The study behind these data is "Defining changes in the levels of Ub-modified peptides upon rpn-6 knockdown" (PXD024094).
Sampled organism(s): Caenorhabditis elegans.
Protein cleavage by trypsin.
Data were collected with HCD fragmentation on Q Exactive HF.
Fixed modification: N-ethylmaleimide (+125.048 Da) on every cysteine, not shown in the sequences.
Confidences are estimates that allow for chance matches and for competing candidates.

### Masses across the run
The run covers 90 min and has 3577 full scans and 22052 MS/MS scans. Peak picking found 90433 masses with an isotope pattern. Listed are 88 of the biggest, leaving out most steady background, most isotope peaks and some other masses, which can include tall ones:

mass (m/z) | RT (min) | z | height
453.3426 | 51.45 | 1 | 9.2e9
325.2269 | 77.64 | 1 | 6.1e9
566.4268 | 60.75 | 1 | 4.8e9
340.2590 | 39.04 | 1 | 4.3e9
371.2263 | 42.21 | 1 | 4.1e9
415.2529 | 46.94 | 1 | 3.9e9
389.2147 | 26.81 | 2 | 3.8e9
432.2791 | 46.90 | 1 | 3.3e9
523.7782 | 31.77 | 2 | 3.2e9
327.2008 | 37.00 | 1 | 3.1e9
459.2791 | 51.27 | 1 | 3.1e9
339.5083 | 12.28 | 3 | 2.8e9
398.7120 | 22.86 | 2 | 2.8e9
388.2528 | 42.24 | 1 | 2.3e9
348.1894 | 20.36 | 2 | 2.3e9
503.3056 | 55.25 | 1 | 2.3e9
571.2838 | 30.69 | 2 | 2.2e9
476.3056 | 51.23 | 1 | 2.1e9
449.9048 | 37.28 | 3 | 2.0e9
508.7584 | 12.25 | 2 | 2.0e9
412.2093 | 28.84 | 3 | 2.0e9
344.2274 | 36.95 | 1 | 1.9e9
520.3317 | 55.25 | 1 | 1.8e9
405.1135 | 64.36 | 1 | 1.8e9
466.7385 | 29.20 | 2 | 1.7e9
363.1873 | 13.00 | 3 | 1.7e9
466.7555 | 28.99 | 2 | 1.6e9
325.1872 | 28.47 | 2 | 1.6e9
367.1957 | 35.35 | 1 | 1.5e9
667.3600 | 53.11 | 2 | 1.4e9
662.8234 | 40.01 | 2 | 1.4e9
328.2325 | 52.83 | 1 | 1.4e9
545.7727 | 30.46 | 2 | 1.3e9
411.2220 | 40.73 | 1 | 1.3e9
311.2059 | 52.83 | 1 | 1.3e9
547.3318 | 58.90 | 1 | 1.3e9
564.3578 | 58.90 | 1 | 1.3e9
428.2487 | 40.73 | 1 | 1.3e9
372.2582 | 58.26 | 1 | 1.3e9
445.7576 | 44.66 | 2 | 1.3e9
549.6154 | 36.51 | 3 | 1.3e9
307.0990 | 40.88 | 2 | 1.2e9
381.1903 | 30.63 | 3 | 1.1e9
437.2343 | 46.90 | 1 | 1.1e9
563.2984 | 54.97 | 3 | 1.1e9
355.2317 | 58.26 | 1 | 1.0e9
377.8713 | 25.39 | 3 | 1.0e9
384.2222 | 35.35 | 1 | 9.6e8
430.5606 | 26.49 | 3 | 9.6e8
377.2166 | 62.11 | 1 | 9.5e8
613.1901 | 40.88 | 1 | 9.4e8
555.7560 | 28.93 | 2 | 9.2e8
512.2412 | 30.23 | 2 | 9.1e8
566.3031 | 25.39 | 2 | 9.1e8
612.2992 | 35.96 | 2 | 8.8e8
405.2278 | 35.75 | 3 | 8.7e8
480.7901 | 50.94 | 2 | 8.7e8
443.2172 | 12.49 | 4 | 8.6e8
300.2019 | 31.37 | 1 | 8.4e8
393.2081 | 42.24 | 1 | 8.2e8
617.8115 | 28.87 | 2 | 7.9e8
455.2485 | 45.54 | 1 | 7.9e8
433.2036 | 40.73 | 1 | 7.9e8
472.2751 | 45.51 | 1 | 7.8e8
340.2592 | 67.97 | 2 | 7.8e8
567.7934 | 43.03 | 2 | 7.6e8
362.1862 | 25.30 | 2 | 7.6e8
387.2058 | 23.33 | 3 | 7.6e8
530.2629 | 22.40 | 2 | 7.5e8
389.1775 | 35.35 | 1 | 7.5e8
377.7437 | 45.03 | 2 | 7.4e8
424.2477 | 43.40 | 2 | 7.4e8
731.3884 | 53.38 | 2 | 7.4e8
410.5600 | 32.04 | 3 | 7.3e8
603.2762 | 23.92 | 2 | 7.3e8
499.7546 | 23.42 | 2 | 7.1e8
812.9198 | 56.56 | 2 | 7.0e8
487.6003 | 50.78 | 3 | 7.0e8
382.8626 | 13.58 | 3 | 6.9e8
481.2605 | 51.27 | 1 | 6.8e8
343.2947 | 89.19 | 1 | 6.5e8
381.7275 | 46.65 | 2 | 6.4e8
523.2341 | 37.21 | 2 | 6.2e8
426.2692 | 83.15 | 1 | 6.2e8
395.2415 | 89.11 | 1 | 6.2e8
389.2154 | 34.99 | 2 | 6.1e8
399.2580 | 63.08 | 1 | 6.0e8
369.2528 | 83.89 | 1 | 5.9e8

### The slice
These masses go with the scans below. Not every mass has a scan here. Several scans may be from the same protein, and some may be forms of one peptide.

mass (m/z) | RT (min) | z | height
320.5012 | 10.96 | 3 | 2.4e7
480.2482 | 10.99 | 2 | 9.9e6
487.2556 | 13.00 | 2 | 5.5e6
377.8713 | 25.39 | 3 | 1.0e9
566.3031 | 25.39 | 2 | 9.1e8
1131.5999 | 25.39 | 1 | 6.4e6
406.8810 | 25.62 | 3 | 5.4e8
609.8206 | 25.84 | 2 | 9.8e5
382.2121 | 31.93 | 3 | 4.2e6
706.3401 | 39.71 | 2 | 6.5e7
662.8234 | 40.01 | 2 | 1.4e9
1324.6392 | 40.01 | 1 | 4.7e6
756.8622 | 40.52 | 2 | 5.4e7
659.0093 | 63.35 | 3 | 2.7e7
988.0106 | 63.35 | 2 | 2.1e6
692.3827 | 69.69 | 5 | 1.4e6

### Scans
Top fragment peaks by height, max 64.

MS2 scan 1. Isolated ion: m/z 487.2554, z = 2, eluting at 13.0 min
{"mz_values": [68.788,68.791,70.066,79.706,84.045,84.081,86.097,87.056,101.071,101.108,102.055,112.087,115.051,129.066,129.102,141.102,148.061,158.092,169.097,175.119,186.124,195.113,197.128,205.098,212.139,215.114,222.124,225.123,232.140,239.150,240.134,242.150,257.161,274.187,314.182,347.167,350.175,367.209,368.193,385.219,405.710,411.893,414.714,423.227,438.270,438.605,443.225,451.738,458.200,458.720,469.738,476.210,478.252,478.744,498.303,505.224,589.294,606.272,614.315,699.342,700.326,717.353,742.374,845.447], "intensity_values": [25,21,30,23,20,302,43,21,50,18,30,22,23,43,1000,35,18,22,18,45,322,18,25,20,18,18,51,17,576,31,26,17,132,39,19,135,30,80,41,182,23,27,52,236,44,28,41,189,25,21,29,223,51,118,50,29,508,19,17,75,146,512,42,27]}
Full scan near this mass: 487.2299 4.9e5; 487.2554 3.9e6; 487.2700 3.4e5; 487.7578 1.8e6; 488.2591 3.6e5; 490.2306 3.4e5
Candidates:
1. AGKQLEDGR (confident, 99%)
Annotated peaks: immonium E-18 at 84.045; immonium K-17 at 84.081; immonium L/I at 86.097; a2 at 101.071; immonium K at 101.108; immonium E at 102.055; immonium R-17 at 112.087; b2 at 129.066; y1-17 at 158.092; y1 at 175.119; int(GK) at 186.124; y2-17 at 215.114; y2 at 232.140; b3-18 at 239.150; b3-17 at 240.134; int(QL) at 242.150; b3 at 257.161; int(GKQ) at 314.182; y3 at 347.167; y6-18^2+ at 350.175; b4-18 at 367.209; b4-17 at 368.193; b4 at 385.219; y7-17^2+ at 414.714; y7^2+ at 423.227; y8-17^2+ at 443.225; y8^2+ at 451.738; y4-18 at 458.200; y4 at 476.210; parent-18^2+ at 478.252; parent-17^2+ at 478.744; b5 at 498.303; y5 at 589.294; y6-18 at 699.342; y6-17 at 700.326; y6 at 717.353; b7 at 742.374; y7 at 845.447

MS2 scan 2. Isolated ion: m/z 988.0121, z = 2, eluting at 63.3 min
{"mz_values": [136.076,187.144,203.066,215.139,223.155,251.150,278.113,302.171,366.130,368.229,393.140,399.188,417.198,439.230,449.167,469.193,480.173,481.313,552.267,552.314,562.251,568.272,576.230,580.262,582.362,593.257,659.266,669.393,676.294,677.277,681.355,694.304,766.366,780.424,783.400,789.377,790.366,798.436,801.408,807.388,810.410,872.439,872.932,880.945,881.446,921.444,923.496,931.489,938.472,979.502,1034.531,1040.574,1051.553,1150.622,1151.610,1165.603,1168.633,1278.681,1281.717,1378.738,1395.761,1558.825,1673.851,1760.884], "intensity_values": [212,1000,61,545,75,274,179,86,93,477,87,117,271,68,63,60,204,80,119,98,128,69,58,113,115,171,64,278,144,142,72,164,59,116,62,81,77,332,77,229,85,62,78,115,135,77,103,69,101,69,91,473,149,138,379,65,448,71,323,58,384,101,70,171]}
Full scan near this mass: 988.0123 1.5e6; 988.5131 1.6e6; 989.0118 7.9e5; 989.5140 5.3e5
Candidates:
1. TLSDYNIQK[GG]ESTLHLV (confident, 99%)
Annotated peaks: immonium Y at 136.076; a2 at 187.144; int(SD) at 203.066; b2 at 215.139; int(LH-28) at 223.155; int(LH) at 251.150; int(YN) at 278.113; b3 at 302.171; int(SDY) at 366.130; y3 at 368.229; int(DYN) at 393.140; b4-18 at 399.188; b4 at 417.198; int(STLH) at 439.230; int(SDYN) at 480.173; y4 at 481.313; a5 at 552.267; b5-18 at 562.251; b5 at 580.262; y5 at 582.362; y6 at 669.393; b6-18 at 676.294; b6-17 at 677.277; b6 at 694.304; y7-18 at 780.424; b7-18 at 789.377; b7-17 at 790.366; y7 at 798.436; b7 at 807.388; y14-17^2+ at 872.439; b14^2+ at 872.932; y14^2+ at 880.945; y14^2+ M+1 at 881.446; parent-17^2+ at 979.502; y8 at 1040.574; y9-18 at 1150.622; y9-17 at 1151.610; y9 at 1168.633; y10 at 1281.717; y11-17 at 1378.738; y11 at 1395.761; y12 at 1558.825; y13 at 1673.851; y14 at 1760.884

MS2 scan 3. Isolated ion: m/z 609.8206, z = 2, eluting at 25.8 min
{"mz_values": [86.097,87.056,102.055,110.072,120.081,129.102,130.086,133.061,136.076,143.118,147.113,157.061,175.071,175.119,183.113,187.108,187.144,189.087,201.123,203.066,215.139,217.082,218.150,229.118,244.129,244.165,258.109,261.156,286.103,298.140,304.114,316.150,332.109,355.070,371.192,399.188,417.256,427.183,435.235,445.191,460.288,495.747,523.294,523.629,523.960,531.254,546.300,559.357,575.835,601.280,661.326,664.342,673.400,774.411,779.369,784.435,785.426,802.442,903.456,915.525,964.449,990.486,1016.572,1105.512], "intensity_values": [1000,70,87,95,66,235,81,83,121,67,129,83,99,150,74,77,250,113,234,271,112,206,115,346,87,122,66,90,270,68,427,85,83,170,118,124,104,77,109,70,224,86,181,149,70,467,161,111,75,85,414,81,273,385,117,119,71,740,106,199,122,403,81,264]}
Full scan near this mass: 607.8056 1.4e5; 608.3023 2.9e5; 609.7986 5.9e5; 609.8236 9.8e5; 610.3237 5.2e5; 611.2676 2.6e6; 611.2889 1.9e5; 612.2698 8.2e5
Candidates:
1. SDTIENVK[GG]AK (confident, 99%)
Annotated peaks: immonium L/I at 86.097; immonium N at 87.056; immonium E at 102.055; y1-18 at 129.102; y1-17 at 130.086; y1 at 147.113; a2 at 175.071; int(TI-28) at 187.144; int(DT-28) at 189.087; y2-17 at 201.123; b2 at 203.066; int(TI) at 215.139; int(DT) at 217.082; y2 at 218.150; b3-18 at 286.103; b3 at 304.114; b4-18 at 399.188; y3 at 460.288; y4 at 559.357; y5 at 673.400; y6-18 at 784.435; y6 at 802.442; y7 at 915.525; y8 at 1016.572

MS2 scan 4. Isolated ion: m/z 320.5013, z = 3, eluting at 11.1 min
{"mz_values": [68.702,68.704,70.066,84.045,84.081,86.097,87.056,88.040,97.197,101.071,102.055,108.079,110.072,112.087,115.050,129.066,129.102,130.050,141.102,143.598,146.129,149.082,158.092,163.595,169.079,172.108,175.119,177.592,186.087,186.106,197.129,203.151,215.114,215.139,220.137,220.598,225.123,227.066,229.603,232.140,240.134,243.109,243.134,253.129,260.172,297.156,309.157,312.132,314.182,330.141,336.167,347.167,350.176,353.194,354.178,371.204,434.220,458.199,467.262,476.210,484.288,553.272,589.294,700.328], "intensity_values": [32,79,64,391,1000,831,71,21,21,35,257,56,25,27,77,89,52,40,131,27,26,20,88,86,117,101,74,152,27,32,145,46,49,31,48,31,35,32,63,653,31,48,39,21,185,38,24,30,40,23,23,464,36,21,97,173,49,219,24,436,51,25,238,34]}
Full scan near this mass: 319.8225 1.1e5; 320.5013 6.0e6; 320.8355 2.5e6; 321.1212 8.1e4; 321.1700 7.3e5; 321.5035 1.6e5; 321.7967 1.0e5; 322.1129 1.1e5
Compared with scan 1, the neutral mass is about 14.01 Da lighter. Recurring here: scan 1's y1, y2, y3, y4 and y5. Shifted by that mass: that scan's b4 to 371.204 (b2 here), b5 to 484.288 (b3 here).
Candidates:
1. K[GG]QLEDGR (confident, 99%)
Annotated peaks: immonium E-18 at 84.045; immonium L/I at 86.097; immonium D at 88.040; immonium Q at 101.071; immonium E at 102.055; immonium R-17 at 112.087; y1-17 at 158.092; y1 at 175.119; b2-17^2+ at 177.592; b2^2+ at 186.106; y2-17 at 215.114; int(LE-28) at 215.139; int(LE-18) at 225.123; y4-18^2+ at 229.603; y2 at 232.140; int(LE) at 243.134; y3-17 at 330.141; y3 at 347.167; y6-18^2+ at 350.176; b2-18 at 353.194; b2-17 at 354.178; b2 at 371.204; y4-18 at 458.199; b3-17 at 467.262; y4 at 476.210; b3 at 484.288; y5 at 589.294; y6-17 at 700.328

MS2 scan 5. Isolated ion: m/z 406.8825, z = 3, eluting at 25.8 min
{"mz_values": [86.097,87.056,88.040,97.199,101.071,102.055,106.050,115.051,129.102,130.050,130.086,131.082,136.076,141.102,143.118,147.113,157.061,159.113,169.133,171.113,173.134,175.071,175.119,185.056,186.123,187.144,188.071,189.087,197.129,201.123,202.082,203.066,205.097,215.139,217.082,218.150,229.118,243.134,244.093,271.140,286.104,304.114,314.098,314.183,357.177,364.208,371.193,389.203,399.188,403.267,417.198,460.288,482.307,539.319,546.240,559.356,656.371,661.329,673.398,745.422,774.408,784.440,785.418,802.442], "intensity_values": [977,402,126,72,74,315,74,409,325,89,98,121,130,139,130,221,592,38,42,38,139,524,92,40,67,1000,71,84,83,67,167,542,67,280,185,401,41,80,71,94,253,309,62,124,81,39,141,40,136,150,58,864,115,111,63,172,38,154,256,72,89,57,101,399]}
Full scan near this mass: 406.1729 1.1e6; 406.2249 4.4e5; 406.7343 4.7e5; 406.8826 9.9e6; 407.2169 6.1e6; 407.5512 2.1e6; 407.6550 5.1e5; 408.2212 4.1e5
The same neutral mass as scan 3, in a different charge state and at about the same time. Shared peaks include that scan's b2, b3, y1, y2, y3, y4, y5 and y6.
Candidates:
1. SDTIENVK[GG]AK (confident, 99%)
Annotated peaks: immonium L/I at 86.097; immonium N at 87.056; immonium D at 88.040; immonium E at 102.055; y1-18 at 129.102; y1-17 at 130.086; y1 at 147.113; a2 at 175.071; b2-18 at 185.056; int(TI-28) at 187.144; int(DT-28) at 189.087; int(TI-18) at 197.129; y2-17 at 201.123; b2 at 203.066; int(TI) at 215.139; int(DT) at 217.082; y2 at 218.150; int(IE) at 243.134; int(EN) at 244.093; b3-18 at 286.104; b3 at 304.114; int(K[GG]A) at 314.183; int(IEN) at 357.177; a4 at 389.203; b4-18 at 399.188; b4 at 417.198; y3 at 460.288; b5 at 546.240; y4 at 559.356; y5-17 at 656.371; y5 at 673.398; y6-17 at 785.418; y6 at 802.442

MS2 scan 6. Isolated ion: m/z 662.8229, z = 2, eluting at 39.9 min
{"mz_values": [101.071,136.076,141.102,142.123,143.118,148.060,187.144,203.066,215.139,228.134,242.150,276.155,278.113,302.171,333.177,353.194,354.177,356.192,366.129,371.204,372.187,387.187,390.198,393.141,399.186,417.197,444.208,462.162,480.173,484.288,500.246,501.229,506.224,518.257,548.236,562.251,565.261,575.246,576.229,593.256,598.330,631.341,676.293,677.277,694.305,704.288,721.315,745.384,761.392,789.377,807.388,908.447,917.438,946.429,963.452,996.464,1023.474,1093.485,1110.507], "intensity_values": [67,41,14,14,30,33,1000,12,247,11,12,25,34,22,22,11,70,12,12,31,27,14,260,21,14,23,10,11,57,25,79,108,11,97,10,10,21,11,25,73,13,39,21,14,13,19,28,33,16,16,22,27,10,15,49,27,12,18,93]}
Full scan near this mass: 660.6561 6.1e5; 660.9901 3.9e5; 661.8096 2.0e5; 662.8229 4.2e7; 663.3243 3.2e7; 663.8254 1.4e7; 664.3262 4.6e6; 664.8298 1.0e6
Against scan 2, this peptide measures about 650.38 Da lighter. Recurring here: that scan's b2, b3, b4, b6 and b7. Shifted by that mass: that scan's y7 to 148.060 (y1 here), y8 to 390.198 (y2 here), y9 to 518.257 (y3 here), y10 to 631.341 (y4 here), y11 to 745.384 (y5 here).
Candidates:
1. TLSDYNIQK[GG]E (confident, 99%)
Annotated peaks: immonium Q at 101.071; immonium Y at 136.076; y1 at 148.060; a2 at 187.144; int(SD) at 203.066; b2 at 215.139; int(NI) at 228.134; int(IQ) at 242.150; int(YN) at 278.113; b3 at 302.171; int(NIQ) at 356.192; int(SDY) at 366.129; int(QK[GG]) at 371.204; y2-18 at 372.187; y2 at 390.198; int(DYN) at 393.141; b4-18 at 399.186; b4 at 417.197; int(SDYN) at 480.173; int(IQK[GG]) at 484.288; y3-18 at 500.246; y3-17 at 501.229; int(DYNI) at 506.224; y3 at 518.257; b5-18 at 562.251; int(NIQK[GG]) at 598.330; y4 at 631.341; b6-18 at 676.293; b6-17 at 677.277; b6 at 694.305; y5 at 745.384; b7-18 at 789.377; b7 at 807.388; y6 at 908.447; b8-18 at 917.438; y7 at 1023.474; y8-17 at 1093.485; y8 at 1110.507

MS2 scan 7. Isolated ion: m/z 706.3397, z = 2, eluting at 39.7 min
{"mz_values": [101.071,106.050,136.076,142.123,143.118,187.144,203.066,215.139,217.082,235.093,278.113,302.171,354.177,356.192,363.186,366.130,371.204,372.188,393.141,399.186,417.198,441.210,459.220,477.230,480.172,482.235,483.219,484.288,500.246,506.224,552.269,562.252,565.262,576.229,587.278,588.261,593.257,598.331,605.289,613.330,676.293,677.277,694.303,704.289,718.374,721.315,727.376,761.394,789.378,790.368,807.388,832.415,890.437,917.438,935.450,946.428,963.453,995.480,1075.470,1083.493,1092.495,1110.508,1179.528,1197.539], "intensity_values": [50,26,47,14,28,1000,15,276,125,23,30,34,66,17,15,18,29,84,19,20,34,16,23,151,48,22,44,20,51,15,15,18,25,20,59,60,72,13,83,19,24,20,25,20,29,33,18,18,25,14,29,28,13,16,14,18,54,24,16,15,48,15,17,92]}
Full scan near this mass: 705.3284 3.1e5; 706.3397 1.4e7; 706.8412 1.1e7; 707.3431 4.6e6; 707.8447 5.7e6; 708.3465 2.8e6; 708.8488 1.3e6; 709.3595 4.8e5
Against scan 6, the neutral mass is about 87.03 Da heavier. Recurring here: that scan's b2, b3, b4, b6 and b7. Shifted by that mass: that scan's y1 to 235.093 (y2 here), y2 to 477.230 (y3 here), y3 to 605.289 (y4 here), y4 to 718.374 (y5 here), y5 to 832.415 (y6 here).
Candidates:
1. TLSDYNIQK[GG]ES (confident, 99%)
Annotated peaks: immonium Q at 101.071; y1 at 106.050; immonium Y at 136.076; a2 at 187.144; int(SD) at 203.066; b2 at 215.139; y2-18 at 217.082; y2 at 235.093; int(YN) at 278.113; b3 at 302.171; int(K[GG]E-18) at 354.177; int(NIQ) at 356.192; int(SDY) at 366.130; int(QK[GG]) at 371.204; int(K[GG]E) at 372.188; int(DYN) at 393.141; b4-18 at 399.186; b4 at 417.198; y3-18 at 459.220; y3 at 477.230; int(SDYN) at 480.172; int(QK[GG]E-18) at 482.235; int(IQK[GG]) at 484.288; int(QK[GG]E) at 500.246; int(DYNI) at 506.224; b5-18 at 562.252; y4-18 at 587.278; y4-17 at 588.261; int(NIQK[GG]) at 598.331; y4 at 605.289; int(IQK[GG]E) at 613.330; b6-18 at 676.293; b6-17 at 677.277; b6 at 694.303; y5 at 718.374; b7-18 at 789.378; b7-17 at 790.368; b7 at 807.388; y6 at 832.415; b8-18 at 917.438; b8 at 935.450; y7 at 995.480; y8-18 at 1092.495; y8 at 1110.508; y9-18 at 1179.528; y9 at 1197.539

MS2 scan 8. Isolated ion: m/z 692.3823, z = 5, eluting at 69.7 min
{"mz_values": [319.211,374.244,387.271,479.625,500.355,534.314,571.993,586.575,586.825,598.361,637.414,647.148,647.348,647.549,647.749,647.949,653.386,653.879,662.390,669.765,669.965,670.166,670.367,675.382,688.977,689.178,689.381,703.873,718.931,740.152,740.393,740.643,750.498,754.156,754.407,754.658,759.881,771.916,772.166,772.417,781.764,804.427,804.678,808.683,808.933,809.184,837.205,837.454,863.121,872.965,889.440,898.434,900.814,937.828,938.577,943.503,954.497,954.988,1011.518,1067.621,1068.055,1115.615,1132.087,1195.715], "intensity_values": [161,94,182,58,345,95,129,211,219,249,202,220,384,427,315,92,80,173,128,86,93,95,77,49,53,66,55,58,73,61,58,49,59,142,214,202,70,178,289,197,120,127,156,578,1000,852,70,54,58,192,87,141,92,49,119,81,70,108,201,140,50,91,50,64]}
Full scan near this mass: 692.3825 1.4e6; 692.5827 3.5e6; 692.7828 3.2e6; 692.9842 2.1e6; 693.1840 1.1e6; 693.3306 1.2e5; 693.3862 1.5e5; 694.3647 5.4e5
Candidates:
1. LIFAGKQLEDGRTLSDYNIQKESTLHLVLR (confident, 99%)
Annotated peaks: y5^2+ at 319.211; b3 at 374.244; y3 at 387.271; y12^3+ at 479.625; y4 at 500.355; y9^2+ at 534.314; y14^3+ at 571.993; y10^2+ at 598.361; y5 at 637.414; y28^5+ at 647.148; y28^5+ M+1 at 647.348; y28^5+ M+2 at 647.549; y28^5+ M+3 at 647.749; y11-18^2+ at 653.386; y11-17^2+ at 653.879; y11^2+ at 662.390; y29^5+ at 669.765; y29^5+ M+1 at 669.965; y29^5+ M+2 at 670.166; y29^5+ M+3 at 670.367; parent-17^5+ at 688.977; parent-17^5+ M+1 at 689.178; parent-17^5+ M+2 at 689.381; y12^2+ at 718.931; y6 at 750.498; y20^3+ at 781.764; y22^3+ at 863.121; b16^2+ at 872.965; y23^3+ at 900.814; y8 at 938.577; y24^3+ at 943.503; b17^2+ at 954.497; b18^2+ at 1011.518; y9 at 1067.621; b19^2+ at 1068.055; b10 at 1115.615; b20^2+ at 1132.087; y10 at 1195.715

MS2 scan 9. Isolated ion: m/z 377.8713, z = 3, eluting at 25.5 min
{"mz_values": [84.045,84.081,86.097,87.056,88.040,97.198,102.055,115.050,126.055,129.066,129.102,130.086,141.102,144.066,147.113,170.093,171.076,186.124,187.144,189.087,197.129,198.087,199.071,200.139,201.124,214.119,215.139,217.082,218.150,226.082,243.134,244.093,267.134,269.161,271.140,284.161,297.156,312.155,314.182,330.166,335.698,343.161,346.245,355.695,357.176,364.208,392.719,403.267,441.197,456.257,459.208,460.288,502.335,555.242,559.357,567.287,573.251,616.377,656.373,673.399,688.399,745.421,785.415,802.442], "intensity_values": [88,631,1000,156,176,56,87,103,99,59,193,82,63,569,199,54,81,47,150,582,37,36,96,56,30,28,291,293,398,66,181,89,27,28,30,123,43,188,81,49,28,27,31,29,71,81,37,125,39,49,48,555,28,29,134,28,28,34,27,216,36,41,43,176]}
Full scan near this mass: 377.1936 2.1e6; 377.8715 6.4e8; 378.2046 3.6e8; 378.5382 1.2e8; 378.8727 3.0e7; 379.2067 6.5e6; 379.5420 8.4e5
Compared with scan 5, the neutral mass is about 87.03 Da lighter. Shared peaks include that scan's y1, y2, y3, y4, y5 and y6. Moved by the same mass: that scan's b3 to 217.082 (b2 here), b4 to 330.166 (b3 here), b5 to 459.208 (b4 here).
Candidates:
1. DTIENVK[GG]AK (confident, 99%)
Annotated peaks: immonium E-18 at 84.045; immonium K-17 at 84.081; immonium L/I at 86.097; immonium N at 87.056; a1 at 88.040; immonium E at 102.055; y1-18 at 129.102; y1-17 at 130.086; y1 at 147.113; int(NV-28) at 186.124; int(TI-28) at 187.144; a2 at 189.087; int(TI-18) at 197.129; b2-18 at 199.071; y2-18 at 200.139; y2-17 at 201.124; int(NV) at 214.119; int(TI) at 215.139; b2 at 217.082; y2 at 218.150; int(EN-18) at 226.082; int(IE) at 243.134; int(EN) at 244.093; b3-18 at 312.155; int(K[GG]A) at 314.182; b3 at 330.166; int(ENV) at 343.161; int(IEN) at 357.176; y6-18^2+ at 392.719; b4-18 at 441.197; int(NVK[GG]) at 456.257; b4 at 459.208; y3 at 460.288; b5-18 at 555.242; y4 at 559.357; b5 at 573.251; y5-17 at 656.373; y5 at 673.399; y6-17 at 785.415; y6 at 802.442

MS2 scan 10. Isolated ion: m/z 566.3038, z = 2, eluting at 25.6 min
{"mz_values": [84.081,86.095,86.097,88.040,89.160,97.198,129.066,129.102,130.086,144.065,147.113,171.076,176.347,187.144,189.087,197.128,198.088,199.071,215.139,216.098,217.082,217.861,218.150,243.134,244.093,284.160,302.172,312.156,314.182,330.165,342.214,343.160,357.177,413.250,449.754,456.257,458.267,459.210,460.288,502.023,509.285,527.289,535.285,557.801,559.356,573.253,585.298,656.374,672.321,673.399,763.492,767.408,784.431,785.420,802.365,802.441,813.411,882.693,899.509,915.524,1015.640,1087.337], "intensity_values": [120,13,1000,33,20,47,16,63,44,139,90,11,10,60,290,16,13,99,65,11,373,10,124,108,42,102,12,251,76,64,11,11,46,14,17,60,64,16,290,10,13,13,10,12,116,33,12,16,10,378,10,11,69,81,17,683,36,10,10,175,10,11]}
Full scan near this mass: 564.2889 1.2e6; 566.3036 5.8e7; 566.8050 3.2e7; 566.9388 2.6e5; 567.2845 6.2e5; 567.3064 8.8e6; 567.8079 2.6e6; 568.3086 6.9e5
Same neutral mass as scan 9, in a different charge state and at about the same time. Recurring here: scan 9's b4, b5, y1, y2, y3, y4, y5 and y6.
Candidates:
1. DTIENVK[GG]AK (confident, 99%)
Annotated peaks: immonium K-17 at 84.081; immonium L/I at 86.097; a1 at 88.040; y1-18 at 129.102; y1-17 at 130.086; y1 at 147.113; int(TI-28) at 187.144; a2 at 189.087; int(TI-18) at 197.128; b2-18 at 199.071; int(TI) at 215.139; int(EN-28) at 216.098; b2 at 217.082; y2 at 218.150; int(IE) at 243.134; int(EN) at 244.093; a3 at 302.172; b3-18 at 312.156; int(K[GG]A) at 314.182; b3 at 330.165; int(VK[GG]) at 342.214; int(ENV) at 343.160; int(IEN) at 357.177; int(VK[GG]A) at 413.250; y7-17^2+ at 449.754; int(NVK[GG]) at 456.257; y7^2+ at 458.267; b4 at 459.210; y3 at 460.288; y4 at 559.356; b5 at 573.253; int(ENVK[GG]) at 585.298; y5-17 at 656.374; b6 at 672.321; y5 at 673.399; y6-18 at 784.431; y6-17 at 785.420; y6 at 802.441; y7 at 915.524

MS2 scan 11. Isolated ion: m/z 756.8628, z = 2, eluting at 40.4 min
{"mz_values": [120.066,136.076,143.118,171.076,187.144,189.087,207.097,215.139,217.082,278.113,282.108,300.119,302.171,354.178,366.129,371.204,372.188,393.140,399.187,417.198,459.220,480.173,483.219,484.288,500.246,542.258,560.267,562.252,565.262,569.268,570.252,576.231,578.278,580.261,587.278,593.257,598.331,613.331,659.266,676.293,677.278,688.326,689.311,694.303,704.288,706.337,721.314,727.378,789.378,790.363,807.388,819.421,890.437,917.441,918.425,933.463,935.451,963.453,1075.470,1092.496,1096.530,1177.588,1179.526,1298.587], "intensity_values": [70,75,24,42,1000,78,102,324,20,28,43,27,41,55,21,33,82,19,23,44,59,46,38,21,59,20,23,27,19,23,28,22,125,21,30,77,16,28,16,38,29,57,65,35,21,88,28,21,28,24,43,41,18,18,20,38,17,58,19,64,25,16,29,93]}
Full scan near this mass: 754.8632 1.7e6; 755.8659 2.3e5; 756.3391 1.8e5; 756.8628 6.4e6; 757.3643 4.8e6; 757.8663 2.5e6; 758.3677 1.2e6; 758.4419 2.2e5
Against scan 7, the neutral mass is about 101.05 Da heavier. The peaks in common include scan 7's b2, b3, b4, b6, b7 and b8. Shifted by that mass: that scan's y1 to 207.097 (y2 here), y3 to 578.278 (y4 here), y4 to 706.337 (y5 here), y5 to 819.421 (y6 here), y6 to 933.463 (y7 here).
Candidates:
1. TLSDYNIQK[GG]EST (confident, 99%)
Annotated peaks: y1 at 120.066; immonium Y at 136.076; a2 at 187.144; y2-18 at 189.087; y2 at 207.097; b2 at 215.139; int(ES) at 217.082; int(YN) at 278.113; b3 at 302.171; int(K[GG]E-18) at 354.178; int(SDY) at 366.129; int(QK[GG]) at 371.204; int(K[GG]E) at 372.188; int(DYN) at 393.140; b4-18 at 399.187; b4 at 417.198; int(K[GG]ES) at 459.220; int(SDYN) at 480.173; int(IQK[GG]) at 484.288; int(QK[GG]E) at 500.246; y4-18 at 560.267; b5-18 at 562.252; y4 at 578.278; b5 at 580.261; int(QK[GG]ES) at 587.278; int(NIQK[GG]) at 598.331; int(IQK[GG]E) at 613.331; b6-18 at 676.293; b6-17 at 677.278; y5-18 at 688.326; y5-17 at 689.311; b6 at 694.303; y5 at 706.337; b7-18 at 789.378; b7-17 at 790.363; b7 at 807.388; y6 at 819.421; b8-18 at 917.441; b8-17 at 918.425; y7 at 933.463; b8 at 935.451; y8 at 1096.530; b9 at 1177.588; y10 at 1298.587

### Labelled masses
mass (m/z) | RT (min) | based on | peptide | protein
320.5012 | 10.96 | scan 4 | K[GG]QLEDGR | ubq-1 (or a close relative)
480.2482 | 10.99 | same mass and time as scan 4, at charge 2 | K[GG]QLEDGR | ubq-1 (or a close relative)
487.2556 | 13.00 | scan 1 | AGKQLEDGR | ubq-1 (or a close relative)
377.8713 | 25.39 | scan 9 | DTIENVK[GG]AK | ubq-1 (or a close relative)
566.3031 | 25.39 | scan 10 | DTIENVK[GG]AK | ubq-1 (or a close relative)
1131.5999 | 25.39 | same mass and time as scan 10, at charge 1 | DTIENVK[GG]AK | ubq-1 (or a close relative)
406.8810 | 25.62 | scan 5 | SDTIENVK[GG]AK | ubq-1 (or a close relative)
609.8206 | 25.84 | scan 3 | SDTIENVK[GG]AK | ubq-1 (or a close relative)
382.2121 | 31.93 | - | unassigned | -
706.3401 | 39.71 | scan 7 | TLSDYNIQK[GG]ES | ubq-1 (or a close relative)
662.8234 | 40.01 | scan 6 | TLSDYNIQK[GG]E | ubq-1 (or a close relative)
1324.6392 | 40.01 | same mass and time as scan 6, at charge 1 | TLSDYNIQK[GG]E | ubq-1 (or a close relative)
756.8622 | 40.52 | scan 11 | TLSDYNIQK[GG]EST | ubq-1 (or a close relative)
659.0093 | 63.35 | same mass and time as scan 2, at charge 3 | TLSDYNIQK[GG]ESTLHLV | ubq-1 (or a close relative)
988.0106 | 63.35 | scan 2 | TLSDYNIQK[GG]ESTLHLV | ubq-1 (or a close relative)
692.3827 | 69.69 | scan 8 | LIFAGKQLEDGRTLSDYNIQKESTLHLVLR | ubq-1 (or a close relative)

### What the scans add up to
- Scans 1, 2, 3, 4, 5, 6, 7, 8, 9, 10 and 11: 9 peptides of Polyubiquitin-A (ubq-1, P0CG71). These scans cover residues 20-29 and 43-72 of its 838 residues. Each could also come from a close relative.